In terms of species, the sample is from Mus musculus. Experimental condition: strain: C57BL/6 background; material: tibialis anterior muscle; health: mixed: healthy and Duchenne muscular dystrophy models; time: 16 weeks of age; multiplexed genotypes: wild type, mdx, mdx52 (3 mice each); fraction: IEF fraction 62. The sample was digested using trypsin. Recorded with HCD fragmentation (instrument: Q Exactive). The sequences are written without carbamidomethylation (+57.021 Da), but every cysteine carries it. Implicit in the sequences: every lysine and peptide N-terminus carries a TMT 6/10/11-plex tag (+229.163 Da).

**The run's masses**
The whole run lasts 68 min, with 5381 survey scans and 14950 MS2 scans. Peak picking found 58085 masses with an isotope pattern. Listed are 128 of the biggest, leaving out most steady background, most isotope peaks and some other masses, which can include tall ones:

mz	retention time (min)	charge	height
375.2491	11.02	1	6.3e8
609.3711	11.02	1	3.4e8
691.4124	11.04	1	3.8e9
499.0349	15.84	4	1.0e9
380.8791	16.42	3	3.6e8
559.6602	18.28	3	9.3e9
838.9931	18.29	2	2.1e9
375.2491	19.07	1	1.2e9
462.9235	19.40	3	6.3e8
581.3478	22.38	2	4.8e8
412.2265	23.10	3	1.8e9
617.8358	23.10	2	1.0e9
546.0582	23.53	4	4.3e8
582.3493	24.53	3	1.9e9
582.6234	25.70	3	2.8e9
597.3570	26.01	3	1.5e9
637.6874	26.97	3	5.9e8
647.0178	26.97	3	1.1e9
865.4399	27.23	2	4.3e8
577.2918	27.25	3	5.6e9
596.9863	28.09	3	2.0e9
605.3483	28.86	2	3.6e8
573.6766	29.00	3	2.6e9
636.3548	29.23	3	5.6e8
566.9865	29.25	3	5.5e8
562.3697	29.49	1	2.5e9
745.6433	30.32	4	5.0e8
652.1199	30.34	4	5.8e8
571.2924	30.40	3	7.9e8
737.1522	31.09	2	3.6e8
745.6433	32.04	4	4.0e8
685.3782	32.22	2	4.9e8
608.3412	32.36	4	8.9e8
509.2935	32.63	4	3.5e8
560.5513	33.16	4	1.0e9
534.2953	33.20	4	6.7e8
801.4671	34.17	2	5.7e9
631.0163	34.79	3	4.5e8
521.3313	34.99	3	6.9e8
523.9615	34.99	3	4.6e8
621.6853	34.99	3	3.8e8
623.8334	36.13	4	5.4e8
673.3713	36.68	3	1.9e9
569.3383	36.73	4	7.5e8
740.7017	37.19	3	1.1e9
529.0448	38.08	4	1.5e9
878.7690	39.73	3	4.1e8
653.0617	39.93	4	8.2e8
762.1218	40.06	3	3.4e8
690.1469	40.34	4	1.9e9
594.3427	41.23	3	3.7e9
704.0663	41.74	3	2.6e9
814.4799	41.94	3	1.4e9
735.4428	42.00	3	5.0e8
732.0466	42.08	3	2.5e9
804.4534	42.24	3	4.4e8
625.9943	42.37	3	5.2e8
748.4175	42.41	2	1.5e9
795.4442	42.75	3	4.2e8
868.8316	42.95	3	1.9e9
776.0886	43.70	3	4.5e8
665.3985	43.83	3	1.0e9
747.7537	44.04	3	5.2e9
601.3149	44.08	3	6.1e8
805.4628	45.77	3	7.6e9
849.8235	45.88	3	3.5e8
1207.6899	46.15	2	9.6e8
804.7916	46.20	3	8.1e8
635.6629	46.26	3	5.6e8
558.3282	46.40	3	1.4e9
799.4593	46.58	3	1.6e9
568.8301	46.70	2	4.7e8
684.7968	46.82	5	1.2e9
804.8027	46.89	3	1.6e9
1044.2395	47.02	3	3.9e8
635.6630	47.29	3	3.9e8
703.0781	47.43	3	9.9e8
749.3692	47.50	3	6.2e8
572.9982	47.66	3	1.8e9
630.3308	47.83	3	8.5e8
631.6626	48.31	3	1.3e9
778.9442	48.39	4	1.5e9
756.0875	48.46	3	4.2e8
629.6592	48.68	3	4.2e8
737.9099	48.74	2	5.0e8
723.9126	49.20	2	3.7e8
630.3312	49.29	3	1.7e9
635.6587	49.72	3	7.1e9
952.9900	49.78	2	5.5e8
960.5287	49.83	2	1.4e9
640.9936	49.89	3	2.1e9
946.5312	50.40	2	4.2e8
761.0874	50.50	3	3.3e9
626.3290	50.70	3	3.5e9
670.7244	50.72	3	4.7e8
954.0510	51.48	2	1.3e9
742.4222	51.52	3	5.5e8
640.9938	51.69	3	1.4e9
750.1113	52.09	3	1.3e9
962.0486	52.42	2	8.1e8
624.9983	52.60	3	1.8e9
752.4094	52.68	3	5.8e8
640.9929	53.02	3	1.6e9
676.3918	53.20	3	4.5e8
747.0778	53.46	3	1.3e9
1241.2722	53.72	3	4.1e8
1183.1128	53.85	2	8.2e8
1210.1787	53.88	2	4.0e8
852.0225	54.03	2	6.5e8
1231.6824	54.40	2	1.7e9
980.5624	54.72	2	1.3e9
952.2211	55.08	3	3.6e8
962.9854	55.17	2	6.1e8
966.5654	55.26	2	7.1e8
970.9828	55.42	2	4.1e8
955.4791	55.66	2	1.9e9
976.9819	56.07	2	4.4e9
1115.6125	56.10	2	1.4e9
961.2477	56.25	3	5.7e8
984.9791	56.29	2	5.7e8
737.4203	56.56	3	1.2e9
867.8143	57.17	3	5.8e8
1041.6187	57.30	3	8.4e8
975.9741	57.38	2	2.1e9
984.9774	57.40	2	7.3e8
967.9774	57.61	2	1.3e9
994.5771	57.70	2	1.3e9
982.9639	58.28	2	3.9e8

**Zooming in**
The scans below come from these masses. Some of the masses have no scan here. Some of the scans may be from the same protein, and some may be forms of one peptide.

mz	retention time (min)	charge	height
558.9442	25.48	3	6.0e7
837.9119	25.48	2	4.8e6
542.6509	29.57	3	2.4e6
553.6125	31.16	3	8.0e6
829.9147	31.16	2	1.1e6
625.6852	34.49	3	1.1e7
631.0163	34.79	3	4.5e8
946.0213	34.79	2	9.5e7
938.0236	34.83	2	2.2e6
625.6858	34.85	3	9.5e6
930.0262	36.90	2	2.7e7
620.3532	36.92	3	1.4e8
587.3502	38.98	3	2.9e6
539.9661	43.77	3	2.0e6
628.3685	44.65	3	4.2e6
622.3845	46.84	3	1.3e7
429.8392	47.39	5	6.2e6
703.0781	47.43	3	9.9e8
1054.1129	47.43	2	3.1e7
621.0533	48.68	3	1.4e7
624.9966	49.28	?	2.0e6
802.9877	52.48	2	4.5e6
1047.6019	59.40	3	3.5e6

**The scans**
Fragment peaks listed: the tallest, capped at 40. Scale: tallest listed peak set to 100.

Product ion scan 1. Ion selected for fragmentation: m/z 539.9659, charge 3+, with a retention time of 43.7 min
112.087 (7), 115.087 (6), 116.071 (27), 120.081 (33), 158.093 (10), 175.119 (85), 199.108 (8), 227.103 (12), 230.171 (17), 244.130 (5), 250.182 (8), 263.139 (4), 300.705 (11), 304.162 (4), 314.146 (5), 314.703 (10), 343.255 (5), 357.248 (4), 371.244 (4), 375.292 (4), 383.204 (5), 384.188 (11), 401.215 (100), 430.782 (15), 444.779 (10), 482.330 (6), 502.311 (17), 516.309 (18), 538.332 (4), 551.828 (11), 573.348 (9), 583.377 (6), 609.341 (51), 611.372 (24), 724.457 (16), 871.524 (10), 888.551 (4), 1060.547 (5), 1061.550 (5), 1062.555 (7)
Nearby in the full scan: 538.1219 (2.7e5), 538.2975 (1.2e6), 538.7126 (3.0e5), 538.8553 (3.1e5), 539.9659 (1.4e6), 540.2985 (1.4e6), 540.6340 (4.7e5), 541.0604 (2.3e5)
Assignments: [(175.12, "y(1)"), (304.16, "y(2)"), (401.22, "y(3)"), (343.26, "b(1)"), (250.18, "b(2)^2+"), (314.70, "b(3)^2+"), (371.24, "b(4)^2+"), (888.55, "b(5)"), (444.78, "b(5)^2+"), (516.31, "b(6)^2+"), (551.83, "b(7)^2+"), (609.34, "b(8)^2+"), (158.09, "y(1)-17"), (383.20, "y(3)-18"), (384.19, "y(3)-17"), (482.33, "b(2)-17"), (611.37, "b(3)-17"), (724.46, "b(4)-17"), (871.52, "b(5)-17"), (199.11, "internal-PE-28"), (227.10, "internal-PE"), (112.09, "imm R-17"), (120.08, "imm F"), (230.17, "cleaved tag")]
Sequence: LRELFE[Methyl]ADPER
Certainty: 90%
Could also be: none found

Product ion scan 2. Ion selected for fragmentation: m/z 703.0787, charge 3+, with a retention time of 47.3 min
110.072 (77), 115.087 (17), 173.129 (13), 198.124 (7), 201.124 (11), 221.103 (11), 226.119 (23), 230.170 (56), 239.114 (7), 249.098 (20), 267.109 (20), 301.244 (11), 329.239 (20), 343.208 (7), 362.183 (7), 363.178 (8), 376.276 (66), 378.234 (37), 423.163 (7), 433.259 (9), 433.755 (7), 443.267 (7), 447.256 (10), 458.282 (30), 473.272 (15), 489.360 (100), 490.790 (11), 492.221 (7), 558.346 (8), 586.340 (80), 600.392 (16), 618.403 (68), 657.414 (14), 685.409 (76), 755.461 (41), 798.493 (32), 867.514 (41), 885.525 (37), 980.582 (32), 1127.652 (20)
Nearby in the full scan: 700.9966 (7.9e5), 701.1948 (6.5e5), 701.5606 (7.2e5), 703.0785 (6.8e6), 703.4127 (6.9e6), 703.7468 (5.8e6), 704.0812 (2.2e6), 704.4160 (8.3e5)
Assignments: [(376.28, "y(1)"), (489.36, "y(2)"), (618.40, "y(3)"), (755.46, "y(4)"), (378.23, "y(4)^2+"), (980.58, "y(6)"), (490.79, "y(6)^2+"), (329.24, "b(1)"), (458.28, "b(2)"), (586.34, "b(3)"), (685.41, "b(4)"), (798.49, "b(5)"), (885.53, "b(6)"), (1127.65, "b(8)"), (600.39, "y(3)-18"), (433.26, "y(5)-18^2+"), (433.76, "y(5)-17^2+"), (867.51, "b(6)-18"), (301.24, "a(1)"), (558.35, "a(3)"), (657.41, "a(4)"), (173.13, "internal-LS-28"), (198.12, "internal-PQ-28"), (201.12, "internal-LS"), (226.12, "internal-PQ"), (239.11, "internal-HE-28"), (249.10, "internal-HE-18"), (267.11, "internal-HE"), (363.18, "internal-PQH"), (492.22, "internal-EPQH"), (110.07, "imm H"), (230.17, "cleaved tag")]
Sequence: VEQVLSLEPQHELK
Certainty: 99%
Could also be: none found

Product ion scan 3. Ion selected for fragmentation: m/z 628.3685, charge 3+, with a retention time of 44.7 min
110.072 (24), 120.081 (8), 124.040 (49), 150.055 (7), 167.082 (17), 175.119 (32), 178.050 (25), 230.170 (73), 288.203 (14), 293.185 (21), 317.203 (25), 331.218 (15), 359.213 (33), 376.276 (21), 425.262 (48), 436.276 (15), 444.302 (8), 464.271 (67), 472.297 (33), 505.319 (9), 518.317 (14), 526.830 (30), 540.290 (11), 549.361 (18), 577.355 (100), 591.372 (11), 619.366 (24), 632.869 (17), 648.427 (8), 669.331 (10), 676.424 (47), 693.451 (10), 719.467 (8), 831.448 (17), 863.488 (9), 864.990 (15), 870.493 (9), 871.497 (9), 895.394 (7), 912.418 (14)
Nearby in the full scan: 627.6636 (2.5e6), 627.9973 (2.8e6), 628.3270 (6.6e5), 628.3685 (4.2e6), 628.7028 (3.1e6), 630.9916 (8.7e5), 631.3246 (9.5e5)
Assignments: [(376.28, "y(1)"), (505.32, "y(2)"), (526.83, "y(4)^2+"), (632.87, "y(6)^2+"), (359.21, "b(1)"), (472.30, "b(2)"), (619.37, "b(3)"), (831.45, "b(5)"), (518.32, "y(4)-17^2+"), (331.22, "a(1)"), (444.30, "a(2)"), (591.37, "a(3)"), (120.08, "imm F"), (230.17, "cleaved tag")]
Sequence: ELFPDW[Trp->Kynurenin]KEK
Certainty: 90%
Could also be: none found

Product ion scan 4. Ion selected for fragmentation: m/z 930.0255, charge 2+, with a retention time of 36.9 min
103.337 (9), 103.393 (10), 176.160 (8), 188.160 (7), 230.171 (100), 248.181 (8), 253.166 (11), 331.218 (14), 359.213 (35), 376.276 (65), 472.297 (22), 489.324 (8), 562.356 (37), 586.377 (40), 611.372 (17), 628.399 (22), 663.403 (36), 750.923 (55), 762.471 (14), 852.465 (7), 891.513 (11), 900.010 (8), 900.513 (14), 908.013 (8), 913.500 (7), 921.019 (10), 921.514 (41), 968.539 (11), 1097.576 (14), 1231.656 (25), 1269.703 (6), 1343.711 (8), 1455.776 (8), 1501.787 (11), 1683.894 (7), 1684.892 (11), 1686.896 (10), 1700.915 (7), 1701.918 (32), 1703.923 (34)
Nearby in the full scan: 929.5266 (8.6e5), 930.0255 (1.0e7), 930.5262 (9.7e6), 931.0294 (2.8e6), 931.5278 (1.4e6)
Assignments: [(376.28, "y(1)"), (562.36, "y(2)"), (663.40, "y(3)"), (762.47, "y(4)"), (891.51, "y(5)"), (1231.66, "y(8)"), (750.92, "y(10)^2+"), (359.21, "b(1)"), (472.30, "b(2)"), (628.40, "b(3)"), (968.54, "b(6)"), (1097.58, "b(7)"), (611.37, "b(3)-17"), (331.22, "a(1)"), (921.02, "p-18^2+"), (921.51, "p-17^2+"), (230.17, "cleaved tag")]
Sequence: ELRPNEEVTWK
Certainty: 99%
Could also be: none found

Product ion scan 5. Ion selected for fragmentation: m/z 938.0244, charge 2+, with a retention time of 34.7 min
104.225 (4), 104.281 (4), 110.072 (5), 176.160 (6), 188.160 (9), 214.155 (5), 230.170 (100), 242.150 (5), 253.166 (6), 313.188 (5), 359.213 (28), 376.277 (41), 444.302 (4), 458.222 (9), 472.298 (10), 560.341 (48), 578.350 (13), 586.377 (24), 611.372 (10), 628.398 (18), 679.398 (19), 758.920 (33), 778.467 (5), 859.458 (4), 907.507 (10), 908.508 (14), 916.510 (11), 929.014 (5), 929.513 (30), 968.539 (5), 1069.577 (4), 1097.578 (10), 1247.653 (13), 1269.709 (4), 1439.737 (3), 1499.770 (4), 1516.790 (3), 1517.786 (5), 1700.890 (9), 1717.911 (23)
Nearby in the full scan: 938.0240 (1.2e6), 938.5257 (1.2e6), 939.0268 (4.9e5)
Against scan 4, this peptide measures about 16.00 Da heavier. Shared peaks include scan 4's b(1), b(2), b(3), b(6), b(7) and y(1). Shifted by that mass: scan 4's y(2) to 578.35, y(3) to 679.40, y(4) to 778.47, y(5) to 907.51, y(8) to 1247.65.
Assignments: [(376.28, "y(1)"), (578.35, "y(2)"), (679.40, "y(3)"), (778.47, "y(4)"), (907.51, "y(5)"), (1247.65, "y(8)"), (758.92, "y(10)^2+"), (359.21, "b(1)"), (472.30, "b(2)"), (628.40, "b(3)"), (968.54, "b(6)"), (1097.58, "b(7)"), (1499.77, "b(10)"), (560.34, "y(2)-18"), (611.37, "b(3)-17"), (444.30, "a(2)"), (929.01, "p-18^2+"), (929.51, "p-17^2+"), (230.17, "cleaved tag")]
Sequence: ELRPNEEVTW[Oxidation]K
Certainty: 90%
Could also be: none found

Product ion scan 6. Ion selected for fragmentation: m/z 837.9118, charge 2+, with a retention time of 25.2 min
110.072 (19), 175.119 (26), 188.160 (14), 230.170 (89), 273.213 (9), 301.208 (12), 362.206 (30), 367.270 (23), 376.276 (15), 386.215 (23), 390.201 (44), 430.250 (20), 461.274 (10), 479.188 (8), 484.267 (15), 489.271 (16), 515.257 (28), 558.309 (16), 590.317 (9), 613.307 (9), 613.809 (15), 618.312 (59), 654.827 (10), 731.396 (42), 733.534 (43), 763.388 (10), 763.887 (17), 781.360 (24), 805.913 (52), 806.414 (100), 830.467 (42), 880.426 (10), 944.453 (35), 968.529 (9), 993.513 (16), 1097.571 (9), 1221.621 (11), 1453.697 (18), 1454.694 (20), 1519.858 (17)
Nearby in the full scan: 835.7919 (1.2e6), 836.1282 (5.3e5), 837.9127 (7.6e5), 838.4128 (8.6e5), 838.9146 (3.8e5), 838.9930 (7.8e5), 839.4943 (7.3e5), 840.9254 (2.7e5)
Assignments: [(175.12, "y(1)"), (390.20, "b(1)"), (489.27, "b(2)"), (618.31, "b(3)"), (731.40, "b(4)"), (830.47, "b(5)"), (484.27, "b(6)^2+"), (613.31, "b(8)^2+"), (386.22, "y(3)-64"), (515.26, "y(4)-64"), (781.36, "y(6)-64"), (880.43, "y(7)-64"), (993.51, "y(8)-64"), (1221.62, "y(10)-64"), (362.21, "a(1)"), (461.27, "a(2)"), (590.32, "a(3)"), (805.91, "p-64^2+"), (110.07, "imm H"), (230.17, "cleaved tag"), (806.41, "p-64^2+ iso1")]
Sequence: CVELVHEEM[Oxidation]QR
Certainty: 99%
Could also be: none found

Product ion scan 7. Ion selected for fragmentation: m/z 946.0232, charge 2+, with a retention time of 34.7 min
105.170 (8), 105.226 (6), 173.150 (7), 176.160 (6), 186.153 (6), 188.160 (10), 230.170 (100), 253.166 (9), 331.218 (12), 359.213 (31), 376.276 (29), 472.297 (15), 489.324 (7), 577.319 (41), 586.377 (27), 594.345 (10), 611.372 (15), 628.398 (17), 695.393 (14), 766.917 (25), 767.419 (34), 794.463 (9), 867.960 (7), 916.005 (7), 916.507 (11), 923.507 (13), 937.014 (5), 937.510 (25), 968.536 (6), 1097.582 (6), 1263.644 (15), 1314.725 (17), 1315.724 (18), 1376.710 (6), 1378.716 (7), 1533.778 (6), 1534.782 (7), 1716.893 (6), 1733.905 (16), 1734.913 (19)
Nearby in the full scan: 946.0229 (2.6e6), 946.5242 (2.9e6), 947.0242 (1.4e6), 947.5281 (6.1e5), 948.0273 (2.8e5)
Compared with scan 4, the neutral mass is about 32.00 Da heavier. The peaks in common include scan 4's b(1), b(2), b(3), b(6), b(7) and y(1). Moved by the same mass: scan 4's y(2) to 594.35, y(3) to 695.39, y(4) to 794.46, y(5) to 923.51, y(8) to 1263.64.
Assignments: [(376.28, "y(1)"), (594.35, "y(2)"), (695.39, "y(3)"), (794.46, "y(4)"), (923.51, "y(5)"), (1263.64, "y(8)"), (766.92, "y(10)^2+"), (359.21, "b(1)"), (472.30, "b(2)"), (628.40, "b(3)"), (968.54, "b(6)"), (1097.58, "b(7)"), (577.32, "y(2)-17"), (611.37, "b(3)-17"), (331.22, "a(1)"), (937.01, "p-18^2+"), (937.51, "p-17^2+"), (230.17, "cleaved tag"), (767.42, "y(10)^2+ iso1")]
Sequence: ELRPNEEVTW[Dioxidation]K
Certainty: 90%
Could also be: none found

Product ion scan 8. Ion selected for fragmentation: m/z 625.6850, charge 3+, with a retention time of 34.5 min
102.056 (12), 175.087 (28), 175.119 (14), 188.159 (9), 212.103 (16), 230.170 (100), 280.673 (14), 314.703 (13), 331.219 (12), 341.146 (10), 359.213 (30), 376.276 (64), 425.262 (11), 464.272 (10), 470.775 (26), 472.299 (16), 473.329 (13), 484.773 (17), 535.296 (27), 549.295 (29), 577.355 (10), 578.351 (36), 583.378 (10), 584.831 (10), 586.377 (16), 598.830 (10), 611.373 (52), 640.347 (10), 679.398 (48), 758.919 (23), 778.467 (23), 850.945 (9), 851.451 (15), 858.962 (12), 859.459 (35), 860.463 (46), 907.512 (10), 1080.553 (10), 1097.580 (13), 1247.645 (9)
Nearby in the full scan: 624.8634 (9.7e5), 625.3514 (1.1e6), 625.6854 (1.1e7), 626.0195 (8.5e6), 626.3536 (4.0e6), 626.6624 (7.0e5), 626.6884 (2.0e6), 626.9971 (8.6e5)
Same neutral mass as scan 5, in a different charge state and at about the same time. The peaks in common include that scan's b(7), y(1), y(2), y(3), y(4), y(5), y(8) and y(10)^2+.
Assignments: [(376.28, "y(1)"), (578.35, "y(2)"), (679.40, "y(3)"), (778.47, "y(4)"), (907.51, "y(5)"), (1247.65, "y(8)"), (758.92, "y(10)^2+"), (359.21, "b(1)"), (472.30, "b(2)"), (314.70, "b(3)^2+"), (484.77, "b(6)^2+"), (1097.58, "b(7)"), (549.30, "b(7)^2+"), (598.83, "b(8)^2+"), (611.37, "b(3)-17"), (1080.55, "b(7)-17"), (640.35, "b(9)-18^2+"), (331.22, "a(1)"), (212.10, "internal-PN"), (341.15, "internal-PNE"), (102.06, "imm E"), (230.17, "cleaved tag")]
Sequence: ELRPNEEVTW[Oxidation]K
Certainty: 90%
Could also be: none found

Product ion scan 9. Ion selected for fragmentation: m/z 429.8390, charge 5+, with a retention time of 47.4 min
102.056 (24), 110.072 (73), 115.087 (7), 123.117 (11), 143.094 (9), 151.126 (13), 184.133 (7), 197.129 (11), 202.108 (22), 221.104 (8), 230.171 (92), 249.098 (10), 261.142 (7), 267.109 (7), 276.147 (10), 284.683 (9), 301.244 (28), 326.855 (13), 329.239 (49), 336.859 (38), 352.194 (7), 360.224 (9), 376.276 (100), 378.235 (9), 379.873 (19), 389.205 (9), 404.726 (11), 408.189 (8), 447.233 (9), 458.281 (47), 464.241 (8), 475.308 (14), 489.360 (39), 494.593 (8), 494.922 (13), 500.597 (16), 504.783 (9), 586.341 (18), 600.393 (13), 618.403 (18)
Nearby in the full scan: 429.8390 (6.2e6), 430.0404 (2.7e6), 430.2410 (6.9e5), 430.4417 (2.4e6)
Relative to scan 2, this peptide measures about 37.94 Da heavier. Recurring here: that scan's b(1), b(2), b(3), y(1), y(2), y(3) and y(4)^2+.
Assignments: [(376.28, "y(1)"), (489.36, "y(2)"), (618.40, "y(3)"), (378.24, "y(4)^2+"), (329.24, "b(1)"), (458.28, "b(2)"), (586.34, "b(3)"), (600.39, "y(3)-18"), (301.24, "a(1)"), (249.10, "internal-HE-18"), (267.11, "internal-HE"), (102.06, "imm E"), (110.07, "imm H"), (230.17, "cleaved tag")]
Sequence: VEQVLSLEPQHELK and a calcium ion in place of two protons (+37.947 Da), position not fixed by the fragments
Certainty: 90%
Could also be: none found

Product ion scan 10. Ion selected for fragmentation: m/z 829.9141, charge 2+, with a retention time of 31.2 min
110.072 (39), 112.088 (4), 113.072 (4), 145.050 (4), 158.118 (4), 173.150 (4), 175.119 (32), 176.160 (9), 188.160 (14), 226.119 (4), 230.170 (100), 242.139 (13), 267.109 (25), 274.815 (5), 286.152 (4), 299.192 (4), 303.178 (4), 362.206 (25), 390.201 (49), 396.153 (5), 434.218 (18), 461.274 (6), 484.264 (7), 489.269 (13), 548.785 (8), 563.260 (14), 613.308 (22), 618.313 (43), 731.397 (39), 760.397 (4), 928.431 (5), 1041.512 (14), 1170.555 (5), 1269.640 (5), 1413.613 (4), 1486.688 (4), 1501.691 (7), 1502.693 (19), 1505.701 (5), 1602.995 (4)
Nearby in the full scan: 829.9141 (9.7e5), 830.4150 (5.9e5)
Relative to scan 6, this peptide measures about 16.00 Da lighter. Shared peaks include that scan's b(1), b(2), b(3), b(4), b(6)^2+, b(8)^2+ and y(1).
Assignments: [(175.12, "y(1)"), (303.18, "y(2)"), (434.22, "y(3)"), (563.26, "y(4)"), (928.43, "y(7)"), (1041.51, "y(8)"), (1170.56, "y(9)"), (390.20, "b(1)"), (489.27, "b(2)"), (618.31, "b(3)"), (731.40, "b(4)"), (484.26, "b(6)^2+"), (548.79, "b(7)^2+"), (613.31, "b(8)^2+"), (286.15, "y(2)-17"), (362.21, "a(1)"), (461.27, "a(2)"), (267.11, "internal-HE"), (396.15, "internal-HEE"), (110.07, "imm H"), (112.09, "imm R-17"), (230.17, "cleaved tag")]
Sequence: CVELVHEEMQR
Certainty: 99%
Could also be: none found

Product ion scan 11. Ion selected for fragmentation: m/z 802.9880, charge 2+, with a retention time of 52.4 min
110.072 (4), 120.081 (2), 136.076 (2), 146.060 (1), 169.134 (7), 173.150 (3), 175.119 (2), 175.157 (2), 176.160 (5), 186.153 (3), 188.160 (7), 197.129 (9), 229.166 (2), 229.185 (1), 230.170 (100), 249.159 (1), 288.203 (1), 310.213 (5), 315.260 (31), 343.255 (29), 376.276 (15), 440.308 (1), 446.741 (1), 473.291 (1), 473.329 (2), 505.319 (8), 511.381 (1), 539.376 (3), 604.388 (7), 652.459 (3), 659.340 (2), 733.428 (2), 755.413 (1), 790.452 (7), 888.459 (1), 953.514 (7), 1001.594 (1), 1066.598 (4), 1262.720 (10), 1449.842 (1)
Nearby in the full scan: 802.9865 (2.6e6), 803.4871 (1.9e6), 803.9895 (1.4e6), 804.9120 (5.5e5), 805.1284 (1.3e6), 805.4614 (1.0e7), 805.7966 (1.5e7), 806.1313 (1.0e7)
Assignments: [(376.28, "y(1)"), (505.32, "y(2)"), (604.39, "y(3)"), (733.43, "y(4)"), (790.45, "y(5)"), (953.51, "y(6)"), (1066.60, "y(7)"), (1262.72, "y(9)"), (343.26, "b(1)"), (440.31, "b(2)"), (539.38, "b(3)"), (652.46, "b(4)"), (1001.59, "b(7)"), (315.26, "a(1)"), (511.38, "a(3)"), (169.13, "internal-PV-28"), (197.13, "internal-PV"), (310.21, "internal-PVL"), (659.34, "internal-PVLYGE"), (136.08, "imm Y"), (230.17, "cleaved tag")]
Sequence: IPVLYGEVEK
Certainty: 99%
Could also be: none found

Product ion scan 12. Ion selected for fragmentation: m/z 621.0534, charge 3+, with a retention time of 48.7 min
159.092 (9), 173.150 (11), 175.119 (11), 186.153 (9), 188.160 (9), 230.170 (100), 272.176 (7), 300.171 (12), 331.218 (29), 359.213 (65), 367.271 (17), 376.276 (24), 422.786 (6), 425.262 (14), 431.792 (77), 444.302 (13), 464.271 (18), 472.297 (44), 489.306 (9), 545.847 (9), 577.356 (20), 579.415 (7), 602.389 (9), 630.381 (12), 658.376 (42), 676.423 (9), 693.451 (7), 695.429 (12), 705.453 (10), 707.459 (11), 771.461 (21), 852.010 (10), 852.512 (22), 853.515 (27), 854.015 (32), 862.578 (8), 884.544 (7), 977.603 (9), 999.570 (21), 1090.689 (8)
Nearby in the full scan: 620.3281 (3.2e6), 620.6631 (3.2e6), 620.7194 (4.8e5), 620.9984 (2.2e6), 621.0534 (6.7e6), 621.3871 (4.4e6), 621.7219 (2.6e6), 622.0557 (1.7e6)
Assignments: [(376.28, "y(1)"), (367.27, "y(2)^2+"), (862.58, "y(3)"), (431.79, "y(3)^2+"), (977.60, "y(4)"), (489.31, "y(4)^2+"), (1090.69, "y(5)"), (545.85, "y(5)^2+"), (602.39, "y(6)^2+"), (695.43, "y(7)^2+"), (359.21, "b(1)"), (472.30, "b(2)"), (658.38, "b(3)"), (771.46, "b(4)"), (884.54, "b(5)"), (999.57, "b(6)"), (422.79, "y(3)-18^2+"), (331.22, "a(1)"), (444.30, "a(2)"), (630.38, "a(3)"), (272.18, "internal-LW-28"), (300.17, "internal-LW"), (159.09, "imm W"), (230.17, "cleaved tag")]
Sequence: ELWIIDEKK
Certainty: 99%
Could also be: none found

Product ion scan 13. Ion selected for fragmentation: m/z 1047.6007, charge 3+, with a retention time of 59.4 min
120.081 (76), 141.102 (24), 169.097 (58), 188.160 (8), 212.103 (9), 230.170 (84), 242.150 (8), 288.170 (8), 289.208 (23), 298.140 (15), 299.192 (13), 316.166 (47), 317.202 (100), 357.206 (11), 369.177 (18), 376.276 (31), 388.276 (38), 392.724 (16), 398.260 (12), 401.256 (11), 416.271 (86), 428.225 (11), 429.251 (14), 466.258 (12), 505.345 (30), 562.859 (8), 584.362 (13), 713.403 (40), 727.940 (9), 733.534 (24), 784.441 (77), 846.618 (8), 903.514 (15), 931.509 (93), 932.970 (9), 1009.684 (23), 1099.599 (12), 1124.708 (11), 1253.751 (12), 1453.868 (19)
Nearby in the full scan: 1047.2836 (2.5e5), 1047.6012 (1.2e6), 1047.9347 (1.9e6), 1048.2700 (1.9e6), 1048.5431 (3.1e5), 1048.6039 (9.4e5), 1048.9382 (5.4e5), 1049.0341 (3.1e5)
Assignments: [(376.28, "y(1)"), (733.53, "y(2)"), (846.62, "y(3)"), (1009.68, "y(4)"), (505.35, "y(4)^2+"), (1124.71, "y(5)"), (562.86, "y(5)^2+"), (1253.75, "y(6)"), (1453.87, "y(8)"), (317.20, "b(1)"), (416.27, "b(2)"), (584.36, "b(4)"), (713.40, "b(5)"), (784.44, "b(6)"), (931.51, "b(7)"), (1099.60, "b(9)"), (398.26, "b(2)-18"), (289.21, "a(1)"), (388.28, "a(2)"), (903.51, "a(7)"), (141.10, "internal-PA-28"), (169.10, "internal-PA"), (242.15, "internal-LQ"), (298.14, "internal-PAE"), (316.17, "internal-AFP"), (369.18, "internal-PAEA"), (429.25, "internal-PAFL"), (120.08, "imm F"), (230.17, "cleaved tag")]
Sequence: SVPAEAFPAFLQTVSLEDYLKK
Certainty: 99%
Could also be: none found

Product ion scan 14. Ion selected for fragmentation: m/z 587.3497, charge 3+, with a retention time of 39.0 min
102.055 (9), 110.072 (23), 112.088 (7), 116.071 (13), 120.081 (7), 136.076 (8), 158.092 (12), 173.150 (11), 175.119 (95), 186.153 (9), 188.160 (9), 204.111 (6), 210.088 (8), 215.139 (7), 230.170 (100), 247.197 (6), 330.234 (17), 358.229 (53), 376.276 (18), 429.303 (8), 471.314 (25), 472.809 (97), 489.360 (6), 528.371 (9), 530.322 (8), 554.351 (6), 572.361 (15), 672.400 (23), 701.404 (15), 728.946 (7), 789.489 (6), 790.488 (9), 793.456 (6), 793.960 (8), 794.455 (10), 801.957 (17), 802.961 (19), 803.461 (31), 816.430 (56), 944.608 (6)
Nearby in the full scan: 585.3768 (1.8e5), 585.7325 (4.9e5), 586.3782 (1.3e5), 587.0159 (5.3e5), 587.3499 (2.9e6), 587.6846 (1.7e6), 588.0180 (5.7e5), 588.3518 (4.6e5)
Assignments: [(175.12, "y(1)"), (944.61, "y(6)"), (472.81, "y(6)^2+"), (530.32, "y(7)^2+"), (358.23, "b(1)"), (471.31, "b(2)"), (572.36, "b(3)"), (701.40, "b(4)"), (816.43, "b(5)"), (672.40, "b(8)^2+"), (728.95, "b(9)^2+"), (793.46, "b(10)^2+"), (158.09, "y(1)-17"), (554.35, "b(3)-18"), (330.23, "a(1)"), (215.14, "internal-LT"), (429.30, "internal-AK"), (528.37, "internal-VAK"), (102.06, "imm E"), (112.09, "imm R-17"), (230.17, "cleaved tag"), (793.96, "b(10)^2+ iso1"), (794.46, "b(10)^2+ iso2")]
Sequence: QLTEDVAKLER
Certainty: 99%
Could also be: none found

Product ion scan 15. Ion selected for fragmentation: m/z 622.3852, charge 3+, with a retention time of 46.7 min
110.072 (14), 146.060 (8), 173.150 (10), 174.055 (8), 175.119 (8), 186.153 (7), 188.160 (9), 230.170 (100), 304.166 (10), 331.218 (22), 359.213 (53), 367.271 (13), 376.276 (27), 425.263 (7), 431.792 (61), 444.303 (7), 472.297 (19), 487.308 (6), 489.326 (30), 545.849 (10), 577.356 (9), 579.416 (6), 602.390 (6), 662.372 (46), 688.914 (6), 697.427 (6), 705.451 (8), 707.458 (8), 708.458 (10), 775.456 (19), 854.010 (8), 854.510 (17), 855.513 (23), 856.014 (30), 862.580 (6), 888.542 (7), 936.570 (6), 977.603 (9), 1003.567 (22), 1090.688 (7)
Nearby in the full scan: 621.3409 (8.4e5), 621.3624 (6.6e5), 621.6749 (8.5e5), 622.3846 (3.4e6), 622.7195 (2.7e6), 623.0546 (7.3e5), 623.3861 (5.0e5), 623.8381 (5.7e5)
Relative to scan 12, this peptide measures about 4.00 Da heavier. Shared peaks include scan 12's y(1), y(2)^2+, y(3), y(3)^2+, y(4), y(5), y(5)^2+ and y(6)^2+. Moved by the same mass, divided by the ion's charge: that scan's b(3) to 662.37, b(4) to 775.46, b(5) to 888.54, b(6) to 1003.57, y(7)^2+ to 697.43.
Assignments: [(376.28, "y(1)"), (367.27, "y(2)^2+"), (862.58, "y(3)"), (431.79, "y(3)^2+"), (977.60, "y(4)"), (1090.69, "y(5)"), (545.85, "y(5)^2+"), (602.39, "y(6)^2+"), (697.43, "y(7)^2+"), (359.21, "b(1)"), (472.30, "b(2)"), (662.37, "b(3)"), (775.46, "b(4)"), (888.54, "b(5)"), (1003.57, "b(6)"), (688.91, "y(7)-17^2+"), (331.22, "a(1)"), (444.30, "a(2)"), (304.17, "internal-LW[Trp->Kynurenin]"), (487.31, "internal-EK"), (230.17, "cleaved tag")]
Sequence: ELW[Trp->Kynurenin]IIDEKK
Certainty: 90%
Could also be: none found

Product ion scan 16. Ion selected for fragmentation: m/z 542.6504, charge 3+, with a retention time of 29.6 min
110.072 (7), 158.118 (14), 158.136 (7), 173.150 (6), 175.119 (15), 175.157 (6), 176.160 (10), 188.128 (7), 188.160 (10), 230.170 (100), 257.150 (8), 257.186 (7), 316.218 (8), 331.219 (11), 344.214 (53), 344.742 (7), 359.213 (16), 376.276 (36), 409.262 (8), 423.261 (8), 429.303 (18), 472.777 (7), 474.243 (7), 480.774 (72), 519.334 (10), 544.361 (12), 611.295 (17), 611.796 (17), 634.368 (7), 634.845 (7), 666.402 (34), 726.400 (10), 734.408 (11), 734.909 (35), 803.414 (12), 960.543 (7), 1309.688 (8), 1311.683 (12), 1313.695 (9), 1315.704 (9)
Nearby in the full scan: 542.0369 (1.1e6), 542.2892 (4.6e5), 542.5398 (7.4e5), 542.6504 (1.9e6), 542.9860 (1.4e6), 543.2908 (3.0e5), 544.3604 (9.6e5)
Assignments: [(376.28, "y(1)"), (519.33, "y(2)"), (666.40, "y(3)"), (634.37, "y(6)^2+"), (359.21, "b(1)"), (423.26, "b(3)^2+"), (960.54, "b(4)"), (480.77, "b(4)^2+"), (331.22, "a(1)"), (230.17, "cleaved tag")]
Sequence: EKEDFE[Methyl]K
Certainty: 90%
Could also be: none found

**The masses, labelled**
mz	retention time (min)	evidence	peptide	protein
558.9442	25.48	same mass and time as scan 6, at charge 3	CVELVHEEM[Oxidation]QR	Dnm1l
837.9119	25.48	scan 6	CVELVHEEM[Oxidation]QR	Dnm1l
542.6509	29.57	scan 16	EKEDFE[Methyl]K	Eprs1
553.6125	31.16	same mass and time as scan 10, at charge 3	CVELVHEEMQR	Dnm1l
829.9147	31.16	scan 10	CVELVHEEMQR	Dnm1l
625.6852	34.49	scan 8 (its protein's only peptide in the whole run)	ELRPNEEVTW[Oxidation]K	Ndufb1 (rests on one peptide)
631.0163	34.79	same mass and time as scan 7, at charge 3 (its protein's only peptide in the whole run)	ELRPNEEVTW[Dioxidation]K	Ndufb1 (rests on one peptide)
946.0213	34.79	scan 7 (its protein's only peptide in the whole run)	ELRPNEEVTW[Dioxidation]K	Ndufb1 (rests on one peptide)
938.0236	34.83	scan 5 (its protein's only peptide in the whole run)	ELRPNEEVTW[Oxidation]K	Ndufb1 (rests on one peptide)
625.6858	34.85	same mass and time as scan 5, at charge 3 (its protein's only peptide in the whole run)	ELRPNEEVTW[Oxidation]K	Ndufb1 (rests on one peptide)
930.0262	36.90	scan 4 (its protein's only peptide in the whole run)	ELRPNEEVTWK	Ndufb1 (rests on one peptide)
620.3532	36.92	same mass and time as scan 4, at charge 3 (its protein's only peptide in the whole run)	ELRPNEEVTWK	Ndufb1 (rests on one peptide)
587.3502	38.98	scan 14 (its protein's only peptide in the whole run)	QLTEDVAKLER	Otud6b (rests on one peptide)
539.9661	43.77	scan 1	LRELFE[Methyl]ADPER	Gpi
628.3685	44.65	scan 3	ELFPDW[Trp->Kynurenin]KEK	Etfdh
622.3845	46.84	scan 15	ELW[Trp->Kynurenin]IIDEKK	Etfdh
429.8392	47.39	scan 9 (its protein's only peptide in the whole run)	VEQVLSLEPQHELK with a calcium ion in place of two protons (+37.947 Da) (unlocalised)	Vapb (rests on one peptide)
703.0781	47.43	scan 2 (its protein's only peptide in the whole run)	VEQVLSLEPQHELK	Vapb (rests on one peptide)
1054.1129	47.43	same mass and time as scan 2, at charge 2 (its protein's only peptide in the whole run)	VEQVLSLEPQHELK	Vapb (rests on one peptide)
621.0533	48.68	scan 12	ELWIIDEKK	Etfdh
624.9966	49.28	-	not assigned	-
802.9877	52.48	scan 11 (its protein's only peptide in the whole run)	IPVLYGEVEK	Mat2b (rests on one peptide)
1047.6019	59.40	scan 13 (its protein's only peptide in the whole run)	SVPAEAFPAFLQTVSLEDYLKK	Ndufaf6 (rests on one peptide)

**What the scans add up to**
- Scans 3, 12 and 15: 2 peptides of Electron transfer flavoprotein-ubiquinone oxidoreductase, mitochondrial (Etfdh, Q921G7). These scans cover residues 125-133 and 276-284 of its 616 residues.